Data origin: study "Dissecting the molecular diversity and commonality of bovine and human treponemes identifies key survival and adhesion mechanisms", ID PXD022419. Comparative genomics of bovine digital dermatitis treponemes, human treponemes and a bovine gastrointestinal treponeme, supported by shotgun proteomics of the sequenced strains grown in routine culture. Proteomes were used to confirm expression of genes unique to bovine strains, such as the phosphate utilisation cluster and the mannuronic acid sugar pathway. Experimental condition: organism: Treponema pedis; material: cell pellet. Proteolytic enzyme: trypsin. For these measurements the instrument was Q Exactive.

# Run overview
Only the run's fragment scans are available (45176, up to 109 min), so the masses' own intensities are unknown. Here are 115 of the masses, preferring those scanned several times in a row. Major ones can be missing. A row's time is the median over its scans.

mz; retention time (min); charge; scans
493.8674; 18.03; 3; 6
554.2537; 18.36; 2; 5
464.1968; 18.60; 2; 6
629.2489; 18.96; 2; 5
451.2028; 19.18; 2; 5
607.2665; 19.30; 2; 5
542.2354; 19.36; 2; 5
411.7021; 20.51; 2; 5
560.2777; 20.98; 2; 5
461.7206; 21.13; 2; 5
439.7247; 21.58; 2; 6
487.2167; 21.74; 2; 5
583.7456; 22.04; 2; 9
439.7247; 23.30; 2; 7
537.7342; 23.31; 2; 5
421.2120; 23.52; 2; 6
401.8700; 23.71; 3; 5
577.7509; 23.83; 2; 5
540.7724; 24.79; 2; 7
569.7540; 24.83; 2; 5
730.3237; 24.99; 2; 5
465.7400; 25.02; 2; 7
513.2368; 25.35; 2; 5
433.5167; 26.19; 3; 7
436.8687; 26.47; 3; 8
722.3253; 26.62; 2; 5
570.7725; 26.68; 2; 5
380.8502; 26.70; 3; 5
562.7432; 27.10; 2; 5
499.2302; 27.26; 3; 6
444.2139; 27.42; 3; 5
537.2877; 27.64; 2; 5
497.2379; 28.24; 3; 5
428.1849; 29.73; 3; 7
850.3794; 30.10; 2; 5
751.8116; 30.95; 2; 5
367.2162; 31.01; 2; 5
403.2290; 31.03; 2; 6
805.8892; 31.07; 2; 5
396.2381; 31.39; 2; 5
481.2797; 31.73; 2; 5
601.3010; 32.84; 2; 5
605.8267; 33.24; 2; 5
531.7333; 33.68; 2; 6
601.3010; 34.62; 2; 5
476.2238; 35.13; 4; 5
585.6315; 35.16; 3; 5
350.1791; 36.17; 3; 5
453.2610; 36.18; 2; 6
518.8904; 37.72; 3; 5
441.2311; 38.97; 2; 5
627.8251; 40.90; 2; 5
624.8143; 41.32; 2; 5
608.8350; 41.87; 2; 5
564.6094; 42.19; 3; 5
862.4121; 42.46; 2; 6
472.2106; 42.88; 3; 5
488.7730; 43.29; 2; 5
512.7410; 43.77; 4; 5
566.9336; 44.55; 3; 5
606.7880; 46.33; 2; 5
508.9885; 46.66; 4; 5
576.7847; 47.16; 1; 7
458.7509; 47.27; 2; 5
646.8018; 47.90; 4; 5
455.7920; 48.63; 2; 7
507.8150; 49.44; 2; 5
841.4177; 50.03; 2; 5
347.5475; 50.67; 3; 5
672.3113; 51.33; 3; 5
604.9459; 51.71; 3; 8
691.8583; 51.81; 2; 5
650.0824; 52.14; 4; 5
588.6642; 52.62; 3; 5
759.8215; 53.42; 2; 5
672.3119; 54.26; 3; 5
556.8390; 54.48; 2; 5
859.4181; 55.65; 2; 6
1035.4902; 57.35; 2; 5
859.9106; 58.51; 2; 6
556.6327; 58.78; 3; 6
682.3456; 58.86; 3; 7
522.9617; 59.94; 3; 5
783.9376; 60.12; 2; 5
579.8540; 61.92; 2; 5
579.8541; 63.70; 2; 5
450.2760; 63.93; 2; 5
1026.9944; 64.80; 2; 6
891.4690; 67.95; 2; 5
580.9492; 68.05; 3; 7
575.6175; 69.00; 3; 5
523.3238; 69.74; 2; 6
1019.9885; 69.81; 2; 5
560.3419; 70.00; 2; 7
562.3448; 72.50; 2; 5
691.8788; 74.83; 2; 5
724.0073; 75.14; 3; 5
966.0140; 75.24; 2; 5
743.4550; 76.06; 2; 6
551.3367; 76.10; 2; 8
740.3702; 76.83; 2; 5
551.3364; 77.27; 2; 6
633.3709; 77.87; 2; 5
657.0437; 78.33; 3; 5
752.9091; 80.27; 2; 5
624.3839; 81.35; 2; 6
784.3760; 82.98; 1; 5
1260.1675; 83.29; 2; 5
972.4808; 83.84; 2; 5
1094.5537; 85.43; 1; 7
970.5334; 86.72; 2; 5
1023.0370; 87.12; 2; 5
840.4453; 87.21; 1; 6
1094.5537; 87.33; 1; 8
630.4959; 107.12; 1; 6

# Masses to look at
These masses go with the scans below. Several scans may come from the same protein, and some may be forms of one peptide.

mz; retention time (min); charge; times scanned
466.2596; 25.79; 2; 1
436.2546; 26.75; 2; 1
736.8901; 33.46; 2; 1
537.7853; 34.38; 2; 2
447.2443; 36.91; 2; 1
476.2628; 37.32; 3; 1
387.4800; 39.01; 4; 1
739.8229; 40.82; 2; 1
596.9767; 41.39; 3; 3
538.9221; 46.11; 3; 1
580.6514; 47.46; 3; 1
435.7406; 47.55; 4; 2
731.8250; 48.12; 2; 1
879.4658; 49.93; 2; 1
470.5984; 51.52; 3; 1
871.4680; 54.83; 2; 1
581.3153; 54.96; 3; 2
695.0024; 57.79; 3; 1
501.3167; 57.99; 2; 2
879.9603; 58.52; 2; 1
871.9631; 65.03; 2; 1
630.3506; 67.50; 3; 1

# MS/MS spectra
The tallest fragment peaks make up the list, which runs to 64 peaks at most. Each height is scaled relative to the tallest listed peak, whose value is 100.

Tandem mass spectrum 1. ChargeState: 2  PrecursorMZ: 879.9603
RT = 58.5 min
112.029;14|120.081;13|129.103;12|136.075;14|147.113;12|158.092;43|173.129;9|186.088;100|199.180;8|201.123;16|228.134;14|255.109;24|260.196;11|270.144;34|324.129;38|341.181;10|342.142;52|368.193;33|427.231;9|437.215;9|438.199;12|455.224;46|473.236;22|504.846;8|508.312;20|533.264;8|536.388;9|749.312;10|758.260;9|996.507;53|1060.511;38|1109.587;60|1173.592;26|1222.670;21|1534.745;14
Marked peaks: y1 147.113 | y2 260.196 | y4 508.312 | y10 1060.511 | y11 1173.592 | b2 186.088 | b5 473.236 | y1-H2O 129.103 | y10-CH4SO 996.507 | b3-H2O 255.109 | b4-H2O 342.142 | b5-H2O 455.224 | a2 158.092 | internal SL-CO 173.129 | internal SL 201.123 | internal IGG 228.134 | immonium F 120.081 | immonium Y 136.075
Leading candidate: NASSLIIGGGM[+15.9949]AYTFLK, probability 90%

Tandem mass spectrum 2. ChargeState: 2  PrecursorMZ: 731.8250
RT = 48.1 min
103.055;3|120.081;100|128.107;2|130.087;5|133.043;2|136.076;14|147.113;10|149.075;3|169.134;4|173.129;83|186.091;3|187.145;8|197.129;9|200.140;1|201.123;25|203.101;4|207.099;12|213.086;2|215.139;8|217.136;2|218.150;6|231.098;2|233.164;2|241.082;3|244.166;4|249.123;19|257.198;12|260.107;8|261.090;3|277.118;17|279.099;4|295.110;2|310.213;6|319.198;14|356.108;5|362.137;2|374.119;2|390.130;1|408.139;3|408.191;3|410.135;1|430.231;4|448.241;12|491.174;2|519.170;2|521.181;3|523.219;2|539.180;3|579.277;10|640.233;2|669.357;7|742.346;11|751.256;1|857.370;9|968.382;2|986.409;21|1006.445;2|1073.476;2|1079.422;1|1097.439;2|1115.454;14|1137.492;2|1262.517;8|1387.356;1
Marked peaks: y1 147.113 | y2 218.150 | y3 319.198 | y4 448.241 | y5 579.277 | y6 742.346 | y7 857.370 | y8 986.409 | y9 1115.454 | y10 1262.517 | b2 201.123 | y1-NH3 130.087 | y2-H2O 200.140 | y4-H2O 430.231 | y9-H2O 1097.439 | a2 173.129 | internal ET-CO 203.101 | internal ET-H2O 213.086 | internal ET 231.098 | internal FE-CO 249.123 | internal ME 261.090 | internal FE 277.118 | internal DY 279.099 | internal YM 295.110 | internal EED-H2O 356.108 | internal MET 362.137 | internal EED 374.119 | internal EDY-H2O 390.130 | internal EDY 408.139 | internal DYM 410.135 | internal EDYM 539.180 | immonium F 120.081 | immonium Y 136.076
Leading candidate: SLFEEDYMETAK, probability 99%

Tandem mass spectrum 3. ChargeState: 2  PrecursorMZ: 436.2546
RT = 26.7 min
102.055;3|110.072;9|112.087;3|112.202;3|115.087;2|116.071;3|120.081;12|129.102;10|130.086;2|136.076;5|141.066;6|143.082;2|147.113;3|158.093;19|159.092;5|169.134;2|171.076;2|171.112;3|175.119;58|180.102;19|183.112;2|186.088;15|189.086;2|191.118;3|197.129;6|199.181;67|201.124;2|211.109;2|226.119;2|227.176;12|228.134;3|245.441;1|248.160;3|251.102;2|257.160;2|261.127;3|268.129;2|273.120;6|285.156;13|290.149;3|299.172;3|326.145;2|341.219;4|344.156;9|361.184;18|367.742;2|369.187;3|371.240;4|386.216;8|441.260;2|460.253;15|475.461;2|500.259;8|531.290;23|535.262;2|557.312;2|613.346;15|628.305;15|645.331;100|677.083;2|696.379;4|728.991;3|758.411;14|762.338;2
Marked peaks: y1 175.119 | y2 290.149 | y4 531.290 | y5 645.331 | y6 758.411 | b2 227.176 | b3 341.219 | y1-NH3 158.093 | y2-NH3 273.120 | y5-NH3 628.305 | a2 199.181 | internal LN 228.134 | immonium R-NH3 112.087
Leading candidate: ILNQLDR, probability 95%

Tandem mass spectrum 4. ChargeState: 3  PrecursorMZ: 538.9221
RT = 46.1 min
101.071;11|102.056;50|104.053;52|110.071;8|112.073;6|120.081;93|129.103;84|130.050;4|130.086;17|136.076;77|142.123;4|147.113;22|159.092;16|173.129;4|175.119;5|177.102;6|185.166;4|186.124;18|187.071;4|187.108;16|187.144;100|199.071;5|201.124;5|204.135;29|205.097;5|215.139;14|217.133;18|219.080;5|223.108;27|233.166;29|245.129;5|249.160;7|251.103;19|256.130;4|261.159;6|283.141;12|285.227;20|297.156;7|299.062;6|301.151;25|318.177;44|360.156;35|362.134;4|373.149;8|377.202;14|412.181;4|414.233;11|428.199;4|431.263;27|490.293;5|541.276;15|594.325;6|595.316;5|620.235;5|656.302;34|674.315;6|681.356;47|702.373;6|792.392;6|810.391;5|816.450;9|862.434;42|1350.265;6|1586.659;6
Marked peaks: y1 147.113 | y2 204.135 | y3 318.177 | y4 431.263 | y5 594.325 | y6 681.356 | b2 187.071 | b6 674.315 | y1-H2O 129.103 | y1-NH3 130.086 | y2-H2O 186.124 | y2-NH3 187.108 | y3-NH3 301.151 | y4-NH3 414.233 | y7-H2O 792.392 | b3-H2O 297.156 | b5-H2O 541.276 | b6-H2O 656.302 | a1 102.056 | internal PF-CO 217.133 | internal SY-CO 223.108 | internal PF 245.129 | internal SY 251.103 | internal PFD 360.156 | internal PFDME 620.235 | immonium M 104.053 | immonium F 120.081 | immonium Y 136.076
Leading candidate: EGKPFDMESYLNGK, probability 99%

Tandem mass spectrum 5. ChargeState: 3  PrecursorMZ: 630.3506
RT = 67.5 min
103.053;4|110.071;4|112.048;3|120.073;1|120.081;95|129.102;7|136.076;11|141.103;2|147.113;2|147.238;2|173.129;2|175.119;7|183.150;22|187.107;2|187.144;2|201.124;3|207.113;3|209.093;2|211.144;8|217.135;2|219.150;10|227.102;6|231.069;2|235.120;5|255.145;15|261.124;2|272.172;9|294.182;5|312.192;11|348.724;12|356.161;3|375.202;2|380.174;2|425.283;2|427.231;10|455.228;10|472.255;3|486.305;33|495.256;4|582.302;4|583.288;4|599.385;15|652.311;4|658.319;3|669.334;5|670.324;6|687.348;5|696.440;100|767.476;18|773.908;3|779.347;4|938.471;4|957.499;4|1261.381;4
Marked peaks: none made
Leading candidate: not identified

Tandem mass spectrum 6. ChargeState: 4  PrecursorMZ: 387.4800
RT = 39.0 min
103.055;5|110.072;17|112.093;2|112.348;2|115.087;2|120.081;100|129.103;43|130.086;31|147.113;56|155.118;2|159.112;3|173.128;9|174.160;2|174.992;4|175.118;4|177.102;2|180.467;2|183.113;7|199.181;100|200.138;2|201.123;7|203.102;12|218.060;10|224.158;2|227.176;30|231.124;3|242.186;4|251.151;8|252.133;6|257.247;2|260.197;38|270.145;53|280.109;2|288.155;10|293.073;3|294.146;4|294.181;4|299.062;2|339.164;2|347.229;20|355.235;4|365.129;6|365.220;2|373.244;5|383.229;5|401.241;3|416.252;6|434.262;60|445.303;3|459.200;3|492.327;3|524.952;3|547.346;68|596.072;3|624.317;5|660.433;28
Marked peaks: none made
Leading candidate: no peptide assigned

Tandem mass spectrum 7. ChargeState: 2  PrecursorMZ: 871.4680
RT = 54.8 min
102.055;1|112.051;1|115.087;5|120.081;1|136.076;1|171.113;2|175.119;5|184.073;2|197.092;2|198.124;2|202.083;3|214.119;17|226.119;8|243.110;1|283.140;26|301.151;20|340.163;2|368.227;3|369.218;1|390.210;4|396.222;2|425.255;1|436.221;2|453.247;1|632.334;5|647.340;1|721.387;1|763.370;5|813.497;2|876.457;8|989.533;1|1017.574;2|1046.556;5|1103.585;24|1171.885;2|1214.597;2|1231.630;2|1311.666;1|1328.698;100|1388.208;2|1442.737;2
Marked peaks: y1 175.119 | y3 390.210 | y5 632.334 | y6 763.370 | y7 876.457 | y8 989.533 | y9 1046.556 | y10 1103.585 | y11 1231.630 | y12 1328.698 | y13 2+ 721.387 | b2 214.119 | b3 301.151 | y11-NH3 1214.597 | y12-NH3 1311.666 | b2-NH3 197.092 | b3-H2O 283.140 | b4-H2O 396.222 | internal GI 171.113 | internal NS-H2O 184.073 | internal PQ-CO 198.124 | internal NS 202.083 | internal PQ 226.119 | internal PQGG 340.163 | internal PQGGI 453.247 | immonium E 102.055
Leading candidate: VNSLPQGGILMLENTR, probability 99%

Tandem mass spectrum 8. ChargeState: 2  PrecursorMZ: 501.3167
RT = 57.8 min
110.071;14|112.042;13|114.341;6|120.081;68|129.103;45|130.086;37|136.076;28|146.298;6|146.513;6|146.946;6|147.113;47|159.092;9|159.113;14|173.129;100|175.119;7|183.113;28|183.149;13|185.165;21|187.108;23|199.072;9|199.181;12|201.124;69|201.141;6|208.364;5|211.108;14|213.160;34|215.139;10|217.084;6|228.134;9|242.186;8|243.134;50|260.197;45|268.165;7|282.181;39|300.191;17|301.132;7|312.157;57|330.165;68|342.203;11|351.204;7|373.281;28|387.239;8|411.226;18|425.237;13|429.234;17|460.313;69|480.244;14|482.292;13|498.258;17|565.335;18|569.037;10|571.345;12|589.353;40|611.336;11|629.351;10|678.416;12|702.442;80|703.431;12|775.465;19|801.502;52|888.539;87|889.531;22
Marked peaks: y1 147.113 | y2 260.197 | y3 373.281 | y4 460.313 | y5 589.353 | y6 702.442 | y7 801.502 | y8 888.539 | b2 201.124 | b3 300.191 | b6 629.351 | y1-H2O 129.103 | y1-NH3 130.086 | y2-H2O 242.186 | y5-H2O 571.345 | b2-H2O 183.113 | b3-H2O 282.181 | b6-H2O 611.336 | a2 173.129 | internal SV-CO 159.113 | internal VL-CO 185.165 | internal SV 187.108 | internal ES-H2O 199.072 | internal VL 213.160 | internal LE-CO 215.139 | internal ES 217.084 | internal LE 243.134 | internal LES-H2O 312.157 | internal LES 330.165 | internal VLE 342.203 | internal SVLE 429.234
Leading candidate: ISVLESLLK, probability 99%

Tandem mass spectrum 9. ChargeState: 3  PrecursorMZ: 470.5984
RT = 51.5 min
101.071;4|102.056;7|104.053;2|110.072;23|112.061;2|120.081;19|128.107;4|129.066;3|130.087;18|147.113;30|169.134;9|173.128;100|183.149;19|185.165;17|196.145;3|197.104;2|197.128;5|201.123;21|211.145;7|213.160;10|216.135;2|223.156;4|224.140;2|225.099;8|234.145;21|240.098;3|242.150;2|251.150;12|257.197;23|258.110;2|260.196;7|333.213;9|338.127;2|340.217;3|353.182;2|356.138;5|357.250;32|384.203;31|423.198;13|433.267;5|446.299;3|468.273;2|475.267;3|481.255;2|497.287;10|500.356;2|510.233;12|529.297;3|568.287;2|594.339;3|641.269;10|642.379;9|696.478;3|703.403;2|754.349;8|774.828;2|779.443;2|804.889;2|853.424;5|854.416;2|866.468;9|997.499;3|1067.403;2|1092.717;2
Marked peaks: y1 147.113 | y2 260.196 | y3 357.250 | y5 529.297 | y6 642.379 | y7 779.443 | y8 866.468 | y9 997.499 | b2 201.123 | y1-NH3 130.087 | y3-NH3 340.217 | a2 173.128 | internal PL-CO 183.149 | internal LV-CO 185.165 | internal SH-CO 197.104 | internal PL 211.145 | internal LV 213.160 | internal HL-CO 223.156 | internal SH 225.099 | internal HL 251.150 | internal MSH-H2O 338.127 | internal MSH 356.138 | internal HLGD 423.198 | immonium M 104.053 | immonium H 110.072
Leading candidate: SLVLMSHLGDPLK, probability 99%
Likely co-fragmented peptide: FVHLPIEQIVSK (3+), giving y2 234.145 | y3 333.213 | b3 384.203 | y4 446.299 | b4 497.287 | b5 594.339

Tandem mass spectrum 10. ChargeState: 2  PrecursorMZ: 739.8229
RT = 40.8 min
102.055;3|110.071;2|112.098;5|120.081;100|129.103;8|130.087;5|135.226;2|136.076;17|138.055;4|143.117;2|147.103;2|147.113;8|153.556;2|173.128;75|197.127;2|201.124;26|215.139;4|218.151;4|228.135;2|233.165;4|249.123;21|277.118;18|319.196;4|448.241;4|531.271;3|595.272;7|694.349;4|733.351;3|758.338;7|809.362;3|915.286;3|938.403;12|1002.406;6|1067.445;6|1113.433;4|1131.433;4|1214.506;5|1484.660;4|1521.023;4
Against scan 2, the neutral mass is about 16.00 Da heavier. Recurring here: that scan's b2, y1, y2, y3 and y4. Shifted by that mass: that scan's y5 to 595.272, y6 to 758.338, y8 to 1002.406, y9 to 1131.433.
Marked peaks: y1 147.113 | y2 218.151 | y3 319.196 | y4 448.241 | y5 595.272 | y6 758.338 | y8 1002.406 | y9 1131.433 | b2 201.124 | y1-H2O 129.103 | y1-NH3 130.087 | y7-CH4SO 809.362 | y8-CH4SO 938.403 | y9-CH4SO 1067.445 | y9-H2O 1113.433 | a2 173.128 | internal FE-CO 249.123 | internal FE 277.118 | immonium E 102.055 | immonium F 120.081 | immonium Y 136.076
Leading candidate: SLFEEDYM[+15.9949]ETAK, probability 99%

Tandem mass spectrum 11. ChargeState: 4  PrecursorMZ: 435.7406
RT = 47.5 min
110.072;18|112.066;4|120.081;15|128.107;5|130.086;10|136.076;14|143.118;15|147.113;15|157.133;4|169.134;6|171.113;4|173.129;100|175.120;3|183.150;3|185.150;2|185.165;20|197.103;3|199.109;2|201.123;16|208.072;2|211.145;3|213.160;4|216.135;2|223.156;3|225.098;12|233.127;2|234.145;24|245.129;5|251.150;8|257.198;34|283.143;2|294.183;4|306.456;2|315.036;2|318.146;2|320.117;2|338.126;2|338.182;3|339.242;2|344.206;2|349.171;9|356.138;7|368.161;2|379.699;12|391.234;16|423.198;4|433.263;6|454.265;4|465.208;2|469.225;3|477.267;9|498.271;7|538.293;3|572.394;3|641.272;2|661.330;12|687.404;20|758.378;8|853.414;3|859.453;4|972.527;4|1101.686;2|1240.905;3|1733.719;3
Against scan 9, the neutral mass is about 330.16 Da heavier. Shared peaks include that scan's b2 and y1. Moved by the same mass: scan 9's y3 to 687.404 (y6 here), y5 to 859.453 (y8 here).
Marked peaks: y1 147.113 | y2 234.145 | y3 349.171 | y4 477.267 | y6 687.404 | y6 2+ 344.206 | y8 859.453 | b2 201.123 | y1-NH3 130.086 | y2-H2O 216.135 | a2 173.129 | internal LG-CO 143.118 | internal LG 171.113 | internal PL-CO 183.150 | internal LV-CO 185.165 | internal SH-CO 197.103 | internal PL 211.145 | internal LV 213.160 | internal HL-CO 223.156 | internal SH 225.098 | internal HL 251.150 | internal MSH-H2O 338.126 | internal SHL 338.182 | internal PLK 339.242 | internal MSH 356.138 | internal HLGD 423.198 | internal DPLK 454.265 | internal LMSH 469.225 | immonium H 110.072
Leading candidate: SLVLMSHLGDPLKDSK, probability 99%

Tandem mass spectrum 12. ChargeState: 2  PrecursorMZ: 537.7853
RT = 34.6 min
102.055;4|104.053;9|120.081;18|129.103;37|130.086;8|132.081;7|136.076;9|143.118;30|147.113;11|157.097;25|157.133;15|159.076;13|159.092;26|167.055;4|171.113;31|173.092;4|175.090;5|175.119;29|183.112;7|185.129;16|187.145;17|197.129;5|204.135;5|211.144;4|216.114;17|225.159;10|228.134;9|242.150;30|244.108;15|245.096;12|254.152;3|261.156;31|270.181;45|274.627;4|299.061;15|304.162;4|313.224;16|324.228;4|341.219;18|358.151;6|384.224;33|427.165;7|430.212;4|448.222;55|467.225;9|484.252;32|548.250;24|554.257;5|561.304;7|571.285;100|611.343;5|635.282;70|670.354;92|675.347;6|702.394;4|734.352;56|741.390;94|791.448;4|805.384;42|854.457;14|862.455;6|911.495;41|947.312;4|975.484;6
Marked peaks: y1 147.113 | y5 571.285 | y6 734.352 | y7 805.384 | b2 171.113 | b3 270.181 | b4 341.219 | y1-H2O 129.103 | y1-NH3 130.086 | y5-NH3 554.257 | a2 143.118 | a4 313.224 | internal GVA 228.134 | immonium Y 136.076
Leading candidate: LGVAYHSAQ[+0.9840]K, probability 90%

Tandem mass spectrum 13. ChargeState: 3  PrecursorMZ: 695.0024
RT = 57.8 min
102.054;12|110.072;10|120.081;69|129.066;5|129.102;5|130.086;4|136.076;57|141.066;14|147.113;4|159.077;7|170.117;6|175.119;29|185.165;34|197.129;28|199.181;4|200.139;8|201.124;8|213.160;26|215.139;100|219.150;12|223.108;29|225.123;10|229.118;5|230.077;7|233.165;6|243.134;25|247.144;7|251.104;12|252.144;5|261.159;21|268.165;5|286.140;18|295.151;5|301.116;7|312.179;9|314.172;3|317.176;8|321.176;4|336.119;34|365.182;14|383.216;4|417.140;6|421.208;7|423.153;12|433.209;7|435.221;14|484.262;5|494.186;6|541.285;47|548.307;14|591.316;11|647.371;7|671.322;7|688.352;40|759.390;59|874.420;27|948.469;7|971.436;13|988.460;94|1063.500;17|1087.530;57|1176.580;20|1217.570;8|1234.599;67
Marked peaks: y1 175.119 | y2 312.179 | y3 383.216 | y4 484.262 | y5 541.285 | y6 688.352 | y7 759.390 | y8 874.420 | y9 988.460 | y10 1087.530 | y11 1234.599 | b2 243.134 | b3 314.172 | y2-NH3 295.151 | y6-NH3 671.322 | y9-NH3 971.436 | y11-NH3 1217.570 | b2-H2O 225.123 | a1 102.054 | a2 215.139 | internal AS-H2O 141.066 | internal AS 159.077 | internal DI-CO 201.124 | internal FV-CO 219.150 | internal SY-CO 223.108 | internal DI 229.118 | internal ND 230.077 | internal IF-CO 233.165 | internal FV 247.144 | internal SY 251.104 | internal IF 261.159 | internal GDI 286.140 | internal NDA 301.116 | internal YGD 336.119 | internal SYGD 423.153 | internal GDIF 433.209 | internal LASY 435.221 | immonium H 110.072 | immonium F 120.081 | immonium Y 136.076
Leading candidate: ELASYGDIFVNDAFGTAHR, probability 99%

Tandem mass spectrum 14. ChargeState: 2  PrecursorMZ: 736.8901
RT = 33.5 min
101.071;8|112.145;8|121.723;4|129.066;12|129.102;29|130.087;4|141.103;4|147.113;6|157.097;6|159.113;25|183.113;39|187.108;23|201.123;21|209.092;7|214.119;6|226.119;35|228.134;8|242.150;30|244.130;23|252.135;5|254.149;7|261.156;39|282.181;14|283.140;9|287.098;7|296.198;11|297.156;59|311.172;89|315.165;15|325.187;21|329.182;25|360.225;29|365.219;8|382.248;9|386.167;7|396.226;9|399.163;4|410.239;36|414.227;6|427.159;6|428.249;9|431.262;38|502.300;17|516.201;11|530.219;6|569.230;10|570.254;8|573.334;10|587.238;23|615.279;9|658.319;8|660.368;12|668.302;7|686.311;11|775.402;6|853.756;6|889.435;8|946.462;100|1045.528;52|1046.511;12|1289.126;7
Marked peaks: y1 147.113 | y2 261.156 | y3 360.225 | y4 431.262 | y5 502.300 | y6 573.334 | y7 660.368 | y8 775.402 | y10 889.435 | y11 946.462 | y12 1045.528 | b2 129.066 | b3 242.150 | b4 329.182 | b5 428.249 | y1-H2O 129.102 | y1-NH3 130.087 | y2-NH3 244.130 | b4-H2O 311.172 | b5-H2O 410.239 | a2 101.071 | internal VG 157.097 | internal SV-CO 159.113 | internal IS-H2O 183.113 | internal SV 187.108 | internal IS 201.123 | internal VN 214.119 | internal GGGD 287.098
Leading candidate: GAISVVGGGDSAAAVNK, probability 99%

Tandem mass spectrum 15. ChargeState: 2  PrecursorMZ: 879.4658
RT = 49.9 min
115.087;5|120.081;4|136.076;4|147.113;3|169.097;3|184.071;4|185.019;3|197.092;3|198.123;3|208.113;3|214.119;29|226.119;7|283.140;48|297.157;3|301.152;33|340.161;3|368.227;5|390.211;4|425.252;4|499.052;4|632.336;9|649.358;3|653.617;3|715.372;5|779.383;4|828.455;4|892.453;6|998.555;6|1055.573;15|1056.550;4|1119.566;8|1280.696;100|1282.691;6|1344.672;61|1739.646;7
Against scan 7, this peptide measures about 16.00 Da heavier. Recurring here: scan 7's b2, b3, y3 and y5. Shifted by that mass: that scan's y6 to 779.383, y7 to 892.453, y10 to 1119.566, y12 to 1344.672.
Marked peaks: y3 390.211 | y5 632.336 | y6 779.383 | y7 892.453 | y10 1119.566 | y12 1344.672 | b2 214.119 | b3 301.152 | y6-CH4SO 715.372 | y7-CH4SO 828.455 | y12-CH4SO 1280.696 | b2-NH3 197.092 | b3-H2O 283.140 | internal PQ-CO 198.123 | internal PQ 226.119 | internal PQGG 340.161
Leading candidate: VNSLPQGGILM[+15.9949]LENTR, probability 99%

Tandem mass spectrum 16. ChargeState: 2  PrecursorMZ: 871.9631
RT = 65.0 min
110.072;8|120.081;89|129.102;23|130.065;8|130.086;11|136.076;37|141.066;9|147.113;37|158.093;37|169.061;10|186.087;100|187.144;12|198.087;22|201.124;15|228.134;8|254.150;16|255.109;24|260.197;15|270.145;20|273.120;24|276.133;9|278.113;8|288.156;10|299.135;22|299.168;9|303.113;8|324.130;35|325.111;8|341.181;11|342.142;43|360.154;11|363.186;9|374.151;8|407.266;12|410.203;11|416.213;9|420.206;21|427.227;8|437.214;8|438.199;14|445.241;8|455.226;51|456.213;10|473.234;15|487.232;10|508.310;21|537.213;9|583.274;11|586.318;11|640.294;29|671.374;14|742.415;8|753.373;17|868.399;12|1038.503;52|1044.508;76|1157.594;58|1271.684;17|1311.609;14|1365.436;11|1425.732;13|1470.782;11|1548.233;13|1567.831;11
Compared with scan 1, this peptide measures about 15.99 Da lighter. Shared peaks include scan 1's b2, b5, y1, y2 and y4. Shifted by that mass: that scan's y10 to 1044.508, y11 to 1157.594.
Marked peaks: y1 147.113 | y2 260.197 | y3 407.266 | y4 508.310 | y5 671.374 | y6 742.415 | y10 1044.508 | y11 1157.594 | y14 1470.782 | b2 186.087 | b3 273.120 | b4 360.154 | b5 473.234 | b6 586.318 | y1-H2O 129.102 | y1-NH3 130.086 | b2-NH3 169.061 | b3-H2O 255.109 | b4-H2O 342.142 | b5-H2O 455.226 | b5-NH3 456.213 | a2 158.093 | a5 445.241 | internal SL 201.124 | internal IGG 228.134 | internal SSL-H2O 270.145 | internal SSL 288.156 | internal GGGM 303.113 | immonium F 120.081 | immonium Y 136.076
Leading candidate: NASSLIIGGGMAYTFLK, probability 99%
Likely co-fragmented peptide: GSATLSWGIDLGYGTDK (2+), giving y3 363.186 | y4 420.206 | y5 583.274 | y6 640.294 | y7 753.373 | y8 868.399 | y10 1038.503

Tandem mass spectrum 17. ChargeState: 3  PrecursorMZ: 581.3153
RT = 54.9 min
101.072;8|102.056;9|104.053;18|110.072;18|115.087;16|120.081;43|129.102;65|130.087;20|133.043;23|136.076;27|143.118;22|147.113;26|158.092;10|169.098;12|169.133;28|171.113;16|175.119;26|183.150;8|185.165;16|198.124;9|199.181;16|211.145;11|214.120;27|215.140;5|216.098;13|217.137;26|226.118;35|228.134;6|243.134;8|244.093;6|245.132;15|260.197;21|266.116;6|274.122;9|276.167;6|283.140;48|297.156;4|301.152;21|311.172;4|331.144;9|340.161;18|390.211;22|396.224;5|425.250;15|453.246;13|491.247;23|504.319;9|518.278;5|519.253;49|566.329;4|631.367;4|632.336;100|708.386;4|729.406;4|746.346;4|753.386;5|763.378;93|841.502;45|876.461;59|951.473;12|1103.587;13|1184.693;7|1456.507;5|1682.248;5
The same neutral mass as scan 7, at another charge and at about the same time. Shared peaks include scan 7's b2, b3, y1, y3, y5, y6, y7 and y10.
Marked peaks: y1 175.119 | y2 276.167 | y3 390.211 | y4 519.253 | y5 632.336 | y6 763.378 | y7 876.461 | y10 1103.587 | b2 214.120 | b3 301.152 | b8 753.386 | y1-NH3 158.092 | y6-NH3 746.346 | b3-H2O 283.140 | b4-H2O 396.224 | internal GI-CO 143.118 | internal GI 171.113 | internal LP-CO 183.150 | internal PQ-CO 198.124 | internal LP 211.145 | internal LE-CO 215.140 | internal NT 216.098 | internal LM-CO 217.137 | internal PQ 226.118 | internal GGI 228.134 | internal LE 243.134 | internal EN 244.093 | internal LM 245.132 | internal PQGG 340.161 | internal PQGGI 453.246 | internal PQGGIL 566.329 | immonium Q 101.072 | immonium E 102.056 | immonium M 104.053
Leading candidate: VNSLPQGGILMLENTR, probability 99%

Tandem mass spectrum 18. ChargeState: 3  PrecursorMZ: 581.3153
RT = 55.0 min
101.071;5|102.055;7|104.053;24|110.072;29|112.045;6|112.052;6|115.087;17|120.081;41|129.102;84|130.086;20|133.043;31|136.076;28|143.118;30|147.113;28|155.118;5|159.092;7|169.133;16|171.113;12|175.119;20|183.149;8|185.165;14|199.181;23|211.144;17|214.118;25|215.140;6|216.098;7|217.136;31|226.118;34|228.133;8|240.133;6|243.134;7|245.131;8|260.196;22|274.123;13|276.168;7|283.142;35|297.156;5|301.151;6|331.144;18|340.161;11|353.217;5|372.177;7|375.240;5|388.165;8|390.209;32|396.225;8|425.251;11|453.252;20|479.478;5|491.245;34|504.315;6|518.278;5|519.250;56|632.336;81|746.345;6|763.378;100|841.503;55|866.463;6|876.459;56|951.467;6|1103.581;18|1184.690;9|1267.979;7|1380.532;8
Same precursor as scan 17 and at about the same time. Shared peaks include that scan's y1, y2, y3, y4, y5, y6, y7 and y10.
Marked peaks: y1 175.119 | y2 276.168 | y3 390.209 | y4 519.250 | y5 632.336 | y6 763.378 | y7 876.459 | y10 1103.581 | b2 214.118 | b3 301.151 | y6-NH3 746.345 | b3-H2O 283.142 | b4-H2O 396.225 | internal GGI 228.133 | internal PQGG 340.161 | immonium Q 101.071 | immonium E 102.055 | immonium M 104.053
Leading candidate: VNSLPQGGILMLENTR, probability 99%

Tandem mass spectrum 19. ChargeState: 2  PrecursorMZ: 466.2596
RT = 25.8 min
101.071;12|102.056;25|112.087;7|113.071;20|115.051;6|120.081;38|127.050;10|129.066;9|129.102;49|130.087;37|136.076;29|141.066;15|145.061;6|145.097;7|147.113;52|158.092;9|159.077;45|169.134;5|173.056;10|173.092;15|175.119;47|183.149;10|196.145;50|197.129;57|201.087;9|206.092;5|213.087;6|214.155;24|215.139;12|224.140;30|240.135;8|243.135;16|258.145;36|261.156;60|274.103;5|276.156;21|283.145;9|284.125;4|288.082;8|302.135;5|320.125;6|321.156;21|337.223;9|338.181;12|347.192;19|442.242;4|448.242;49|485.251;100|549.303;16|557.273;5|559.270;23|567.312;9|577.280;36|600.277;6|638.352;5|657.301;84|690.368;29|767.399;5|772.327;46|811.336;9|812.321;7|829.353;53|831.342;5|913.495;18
Marked peaks: y1 147.113 | y2 276.156 | y3 347.192 | y4 448.242 | y5 577.280 | y6 690.368 | y1-H2O 129.102 | y1-NH3 130.087 | y2-H2O 258.145 | y5-H2O 559.270 | b2-H2O 224.140 | b3-H2O 337.223 | b5-H2O 567.312 | b6-H2O 638.352 | b7-H2O 767.399 | a1 101.071 | a2 214.155 | internal ETA-H2O 284.125 | internal ETA 302.135 | immonium E 102.056
Leading candidate: QLLETAEK, probability 99%
Likely co-fragmented peptide: TGDGDFYR (2+), giving b2 159.077 | y1 175.119 | b3 274.103 | y2 338.181 | y3 485.251 | y4 600.277 | y5 657.301 | y6 772.327 | y7 829.353

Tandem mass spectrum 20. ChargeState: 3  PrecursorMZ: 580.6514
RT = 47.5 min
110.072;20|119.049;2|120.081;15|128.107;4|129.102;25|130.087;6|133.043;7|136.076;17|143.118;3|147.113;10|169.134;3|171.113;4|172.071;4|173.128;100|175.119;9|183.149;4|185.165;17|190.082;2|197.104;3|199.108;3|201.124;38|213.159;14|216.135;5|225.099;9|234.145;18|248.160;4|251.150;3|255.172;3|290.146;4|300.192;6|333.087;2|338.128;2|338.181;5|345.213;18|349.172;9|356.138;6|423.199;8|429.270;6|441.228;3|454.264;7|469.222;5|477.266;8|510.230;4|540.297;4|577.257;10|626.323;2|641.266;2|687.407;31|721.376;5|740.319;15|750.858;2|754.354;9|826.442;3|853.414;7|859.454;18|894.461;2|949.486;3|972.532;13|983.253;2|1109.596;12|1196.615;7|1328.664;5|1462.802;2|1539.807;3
The same neutral mass as scan 11, at another charge and at about the same time. Recurring here: scan 11's b2, y1, y2, y3, y4, y6 and y8.
Marked peaks: y1 147.113 | y2 234.145 | y3 349.172 | y4 477.266 | y6 687.407 | y8 859.454 | y9 972.532 | y10 1109.596 | b2 201.124 | b3 300.192 | y1-H2O 129.102 | y1-NH3 130.087 | y2-H2O 216.135 | a2 173.128 | internal LG-CO 143.118 | internal LG 171.113 | internal LV-CO 185.165 | internal SH-CO 197.104 | internal LV 213.159 | internal SH 225.099 | internal HL 251.150 | internal MSH-H2O 338.128 | internal SHL 338.181 | internal MSH 356.138 | internal HLGD 423.199 | internal DPLK 454.264 | internal LMSH 469.222 | immonium H 110.072
Leading candidate: SLVLMSHLGDPLKDSK, probability 99%

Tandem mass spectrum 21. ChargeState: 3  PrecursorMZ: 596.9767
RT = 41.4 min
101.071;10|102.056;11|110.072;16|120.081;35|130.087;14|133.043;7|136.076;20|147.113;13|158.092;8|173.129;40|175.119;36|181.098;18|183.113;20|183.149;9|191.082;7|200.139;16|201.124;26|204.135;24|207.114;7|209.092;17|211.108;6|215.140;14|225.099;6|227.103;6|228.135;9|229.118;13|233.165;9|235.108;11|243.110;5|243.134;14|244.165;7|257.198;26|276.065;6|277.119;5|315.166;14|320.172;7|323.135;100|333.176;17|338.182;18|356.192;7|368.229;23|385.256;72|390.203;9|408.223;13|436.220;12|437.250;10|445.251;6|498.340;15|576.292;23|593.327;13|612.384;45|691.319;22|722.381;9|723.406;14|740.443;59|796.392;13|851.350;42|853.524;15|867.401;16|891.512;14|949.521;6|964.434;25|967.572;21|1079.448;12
Marked peaks: y1 147.113 | y2 204.135 | y3 333.176 | y5 593.327 | y6 722.381 | b2 201.124 | b3 338.182 | b4 437.250 | b9 796.392 | y1-NH3 130.087 | y3-H2O 315.166 | b2-H2O 183.113 | b3-H2O 320.172 | a2 173.129 | internal GGGA 243.110 | internal LEF 390.203 | immonium E 102.056 | immonium H 110.072 | immonium F 120.081
Leading candidate: ISHVSTGGGASLEFIEGK, probability 99%
Likely co-fragmented peptide: EPNLQNIPIR (2+), giving y1 175.119 | b2 227.103 | y3 385.256 | y4 498.340 | y5 612.384 | y6 740.443 | y7 853.524 | y8 967.572

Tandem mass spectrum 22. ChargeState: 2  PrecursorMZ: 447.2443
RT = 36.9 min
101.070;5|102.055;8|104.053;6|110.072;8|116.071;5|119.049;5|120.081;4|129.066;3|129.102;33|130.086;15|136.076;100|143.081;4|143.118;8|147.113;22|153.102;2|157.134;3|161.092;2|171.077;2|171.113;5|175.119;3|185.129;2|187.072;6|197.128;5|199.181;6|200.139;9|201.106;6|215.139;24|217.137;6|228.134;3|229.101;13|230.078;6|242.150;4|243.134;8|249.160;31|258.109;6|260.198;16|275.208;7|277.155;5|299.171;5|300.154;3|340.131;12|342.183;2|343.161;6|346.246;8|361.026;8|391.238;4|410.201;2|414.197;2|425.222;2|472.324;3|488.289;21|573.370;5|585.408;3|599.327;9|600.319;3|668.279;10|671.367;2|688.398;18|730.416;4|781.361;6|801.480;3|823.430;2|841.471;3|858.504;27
Marked peaks: y1 147.113 | y2 260.198 | y3 391.238 | y4 488.289 | y6 730.416 | b2 277.155 | y1-H2O 129.102 | y1-NH3 130.086 | y5-H2O 599.327 | a2 249.160 | internal PM-CO 201.106 | internal PM 229.101 | internal PMI 342.183 | immonium E 102.055 | immonium M 104.053 | immonium Y 136.076
Leading candidate: YLEPMIK, probability 99%
Likely co-fragmented peptide: LEGALGIDNIAKK (3+), giving b2 243.134 | y2 275.208 | b3 300.154 | y3 346.246 | y5 573.370 | y6 688.398 | y7 801.480 | y8 858.504

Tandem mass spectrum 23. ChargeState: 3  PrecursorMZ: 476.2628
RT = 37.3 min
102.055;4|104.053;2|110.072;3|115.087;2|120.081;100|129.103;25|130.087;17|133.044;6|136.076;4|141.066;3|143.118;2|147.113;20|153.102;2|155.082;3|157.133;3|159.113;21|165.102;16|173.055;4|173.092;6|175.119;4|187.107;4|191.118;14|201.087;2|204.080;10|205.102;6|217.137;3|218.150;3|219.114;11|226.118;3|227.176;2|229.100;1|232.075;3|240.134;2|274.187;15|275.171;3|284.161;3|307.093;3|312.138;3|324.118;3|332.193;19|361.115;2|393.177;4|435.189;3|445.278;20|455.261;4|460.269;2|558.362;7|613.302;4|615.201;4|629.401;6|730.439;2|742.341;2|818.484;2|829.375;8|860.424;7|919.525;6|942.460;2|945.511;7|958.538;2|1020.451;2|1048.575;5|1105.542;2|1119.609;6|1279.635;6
Marked peaks: y1 147.113 | y2 218.150 | y3 275.171 | y4 332.193 | y5 445.278 | y6 558.362 | y7 629.401 | y8 730.439 | y10 958.538 | y1-H2O 129.103 | y1-NH3 130.087 | b3-NH3 324.118 | b4-H2O 2+ 226.118 | immonium E 102.055 | immonium M 104.053
Leading candidate: NPEKPMTAIIGGAK, probability 99%

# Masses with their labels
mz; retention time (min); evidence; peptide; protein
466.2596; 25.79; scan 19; QLLETAEK; pgk
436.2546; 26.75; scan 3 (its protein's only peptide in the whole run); ILNQLDR; Probable DNA 3'-5' helicase RecG (A0A1I3L8J7) (rests on one peptide)
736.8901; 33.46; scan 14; GAISVVGGGDSAAAVNK; pgk
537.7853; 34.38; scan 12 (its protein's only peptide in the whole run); LGVAYHSAQ[+0.9840]K; NAD-dependent epimerase/dehydratase domain-containing protein (A0AA87NRU9) (rests on one peptide)
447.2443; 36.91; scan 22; YLEPMIK; pgk
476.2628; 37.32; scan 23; NPEKPMTAIIGGAK; pgk
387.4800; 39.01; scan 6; unassigned; -
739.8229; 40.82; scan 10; SLFEEDYM[+15.9949]ETAK; pgk
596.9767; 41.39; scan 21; ISHVSTGGGASLEFIEGK; pgk
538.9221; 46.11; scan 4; EGKPFDMESYLNGK; pgk
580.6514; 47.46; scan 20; SLVLMSHLGDPLKDSK; pgk
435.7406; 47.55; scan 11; SLVLMSHLGDPLKDSK; pgk
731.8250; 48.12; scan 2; SLFEEDYMETAK; pgk
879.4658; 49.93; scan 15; VNSLPQGGILM[+15.9949]LENTR; pgk
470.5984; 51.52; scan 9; SLVLMSHLGDPLK; pgk
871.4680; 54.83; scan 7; VNSLPQGGILMLENTR; pgk
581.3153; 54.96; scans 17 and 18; VNSLPQGGILMLENTR; pgk
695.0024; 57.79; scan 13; ELASYGDIFVNDAFGTAHR; pgk
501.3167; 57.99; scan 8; ISVLESLLK; pgk
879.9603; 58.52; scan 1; NASSLIIGGGM[+15.9949]AYTFLK; pgk
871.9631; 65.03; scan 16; NASSLIIGGGMAYTFLK; pgk
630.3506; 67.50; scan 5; unassigned; -

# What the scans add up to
- Scans 1, 2, 4, 7, 8, 9, 10, 11, 13, 14, 15, 16, 17, 18, 19, 20, 21, 22 and 23: 13 peptides of Phosphoglycerate kinase (pgk, S5ZMT7, Treponema pedis). These scans cover residues 53-68, 77-90, 121-136, 155-173, 200-220, 225-250, 259-278, 368-384 and 391-408 of its 418 residues.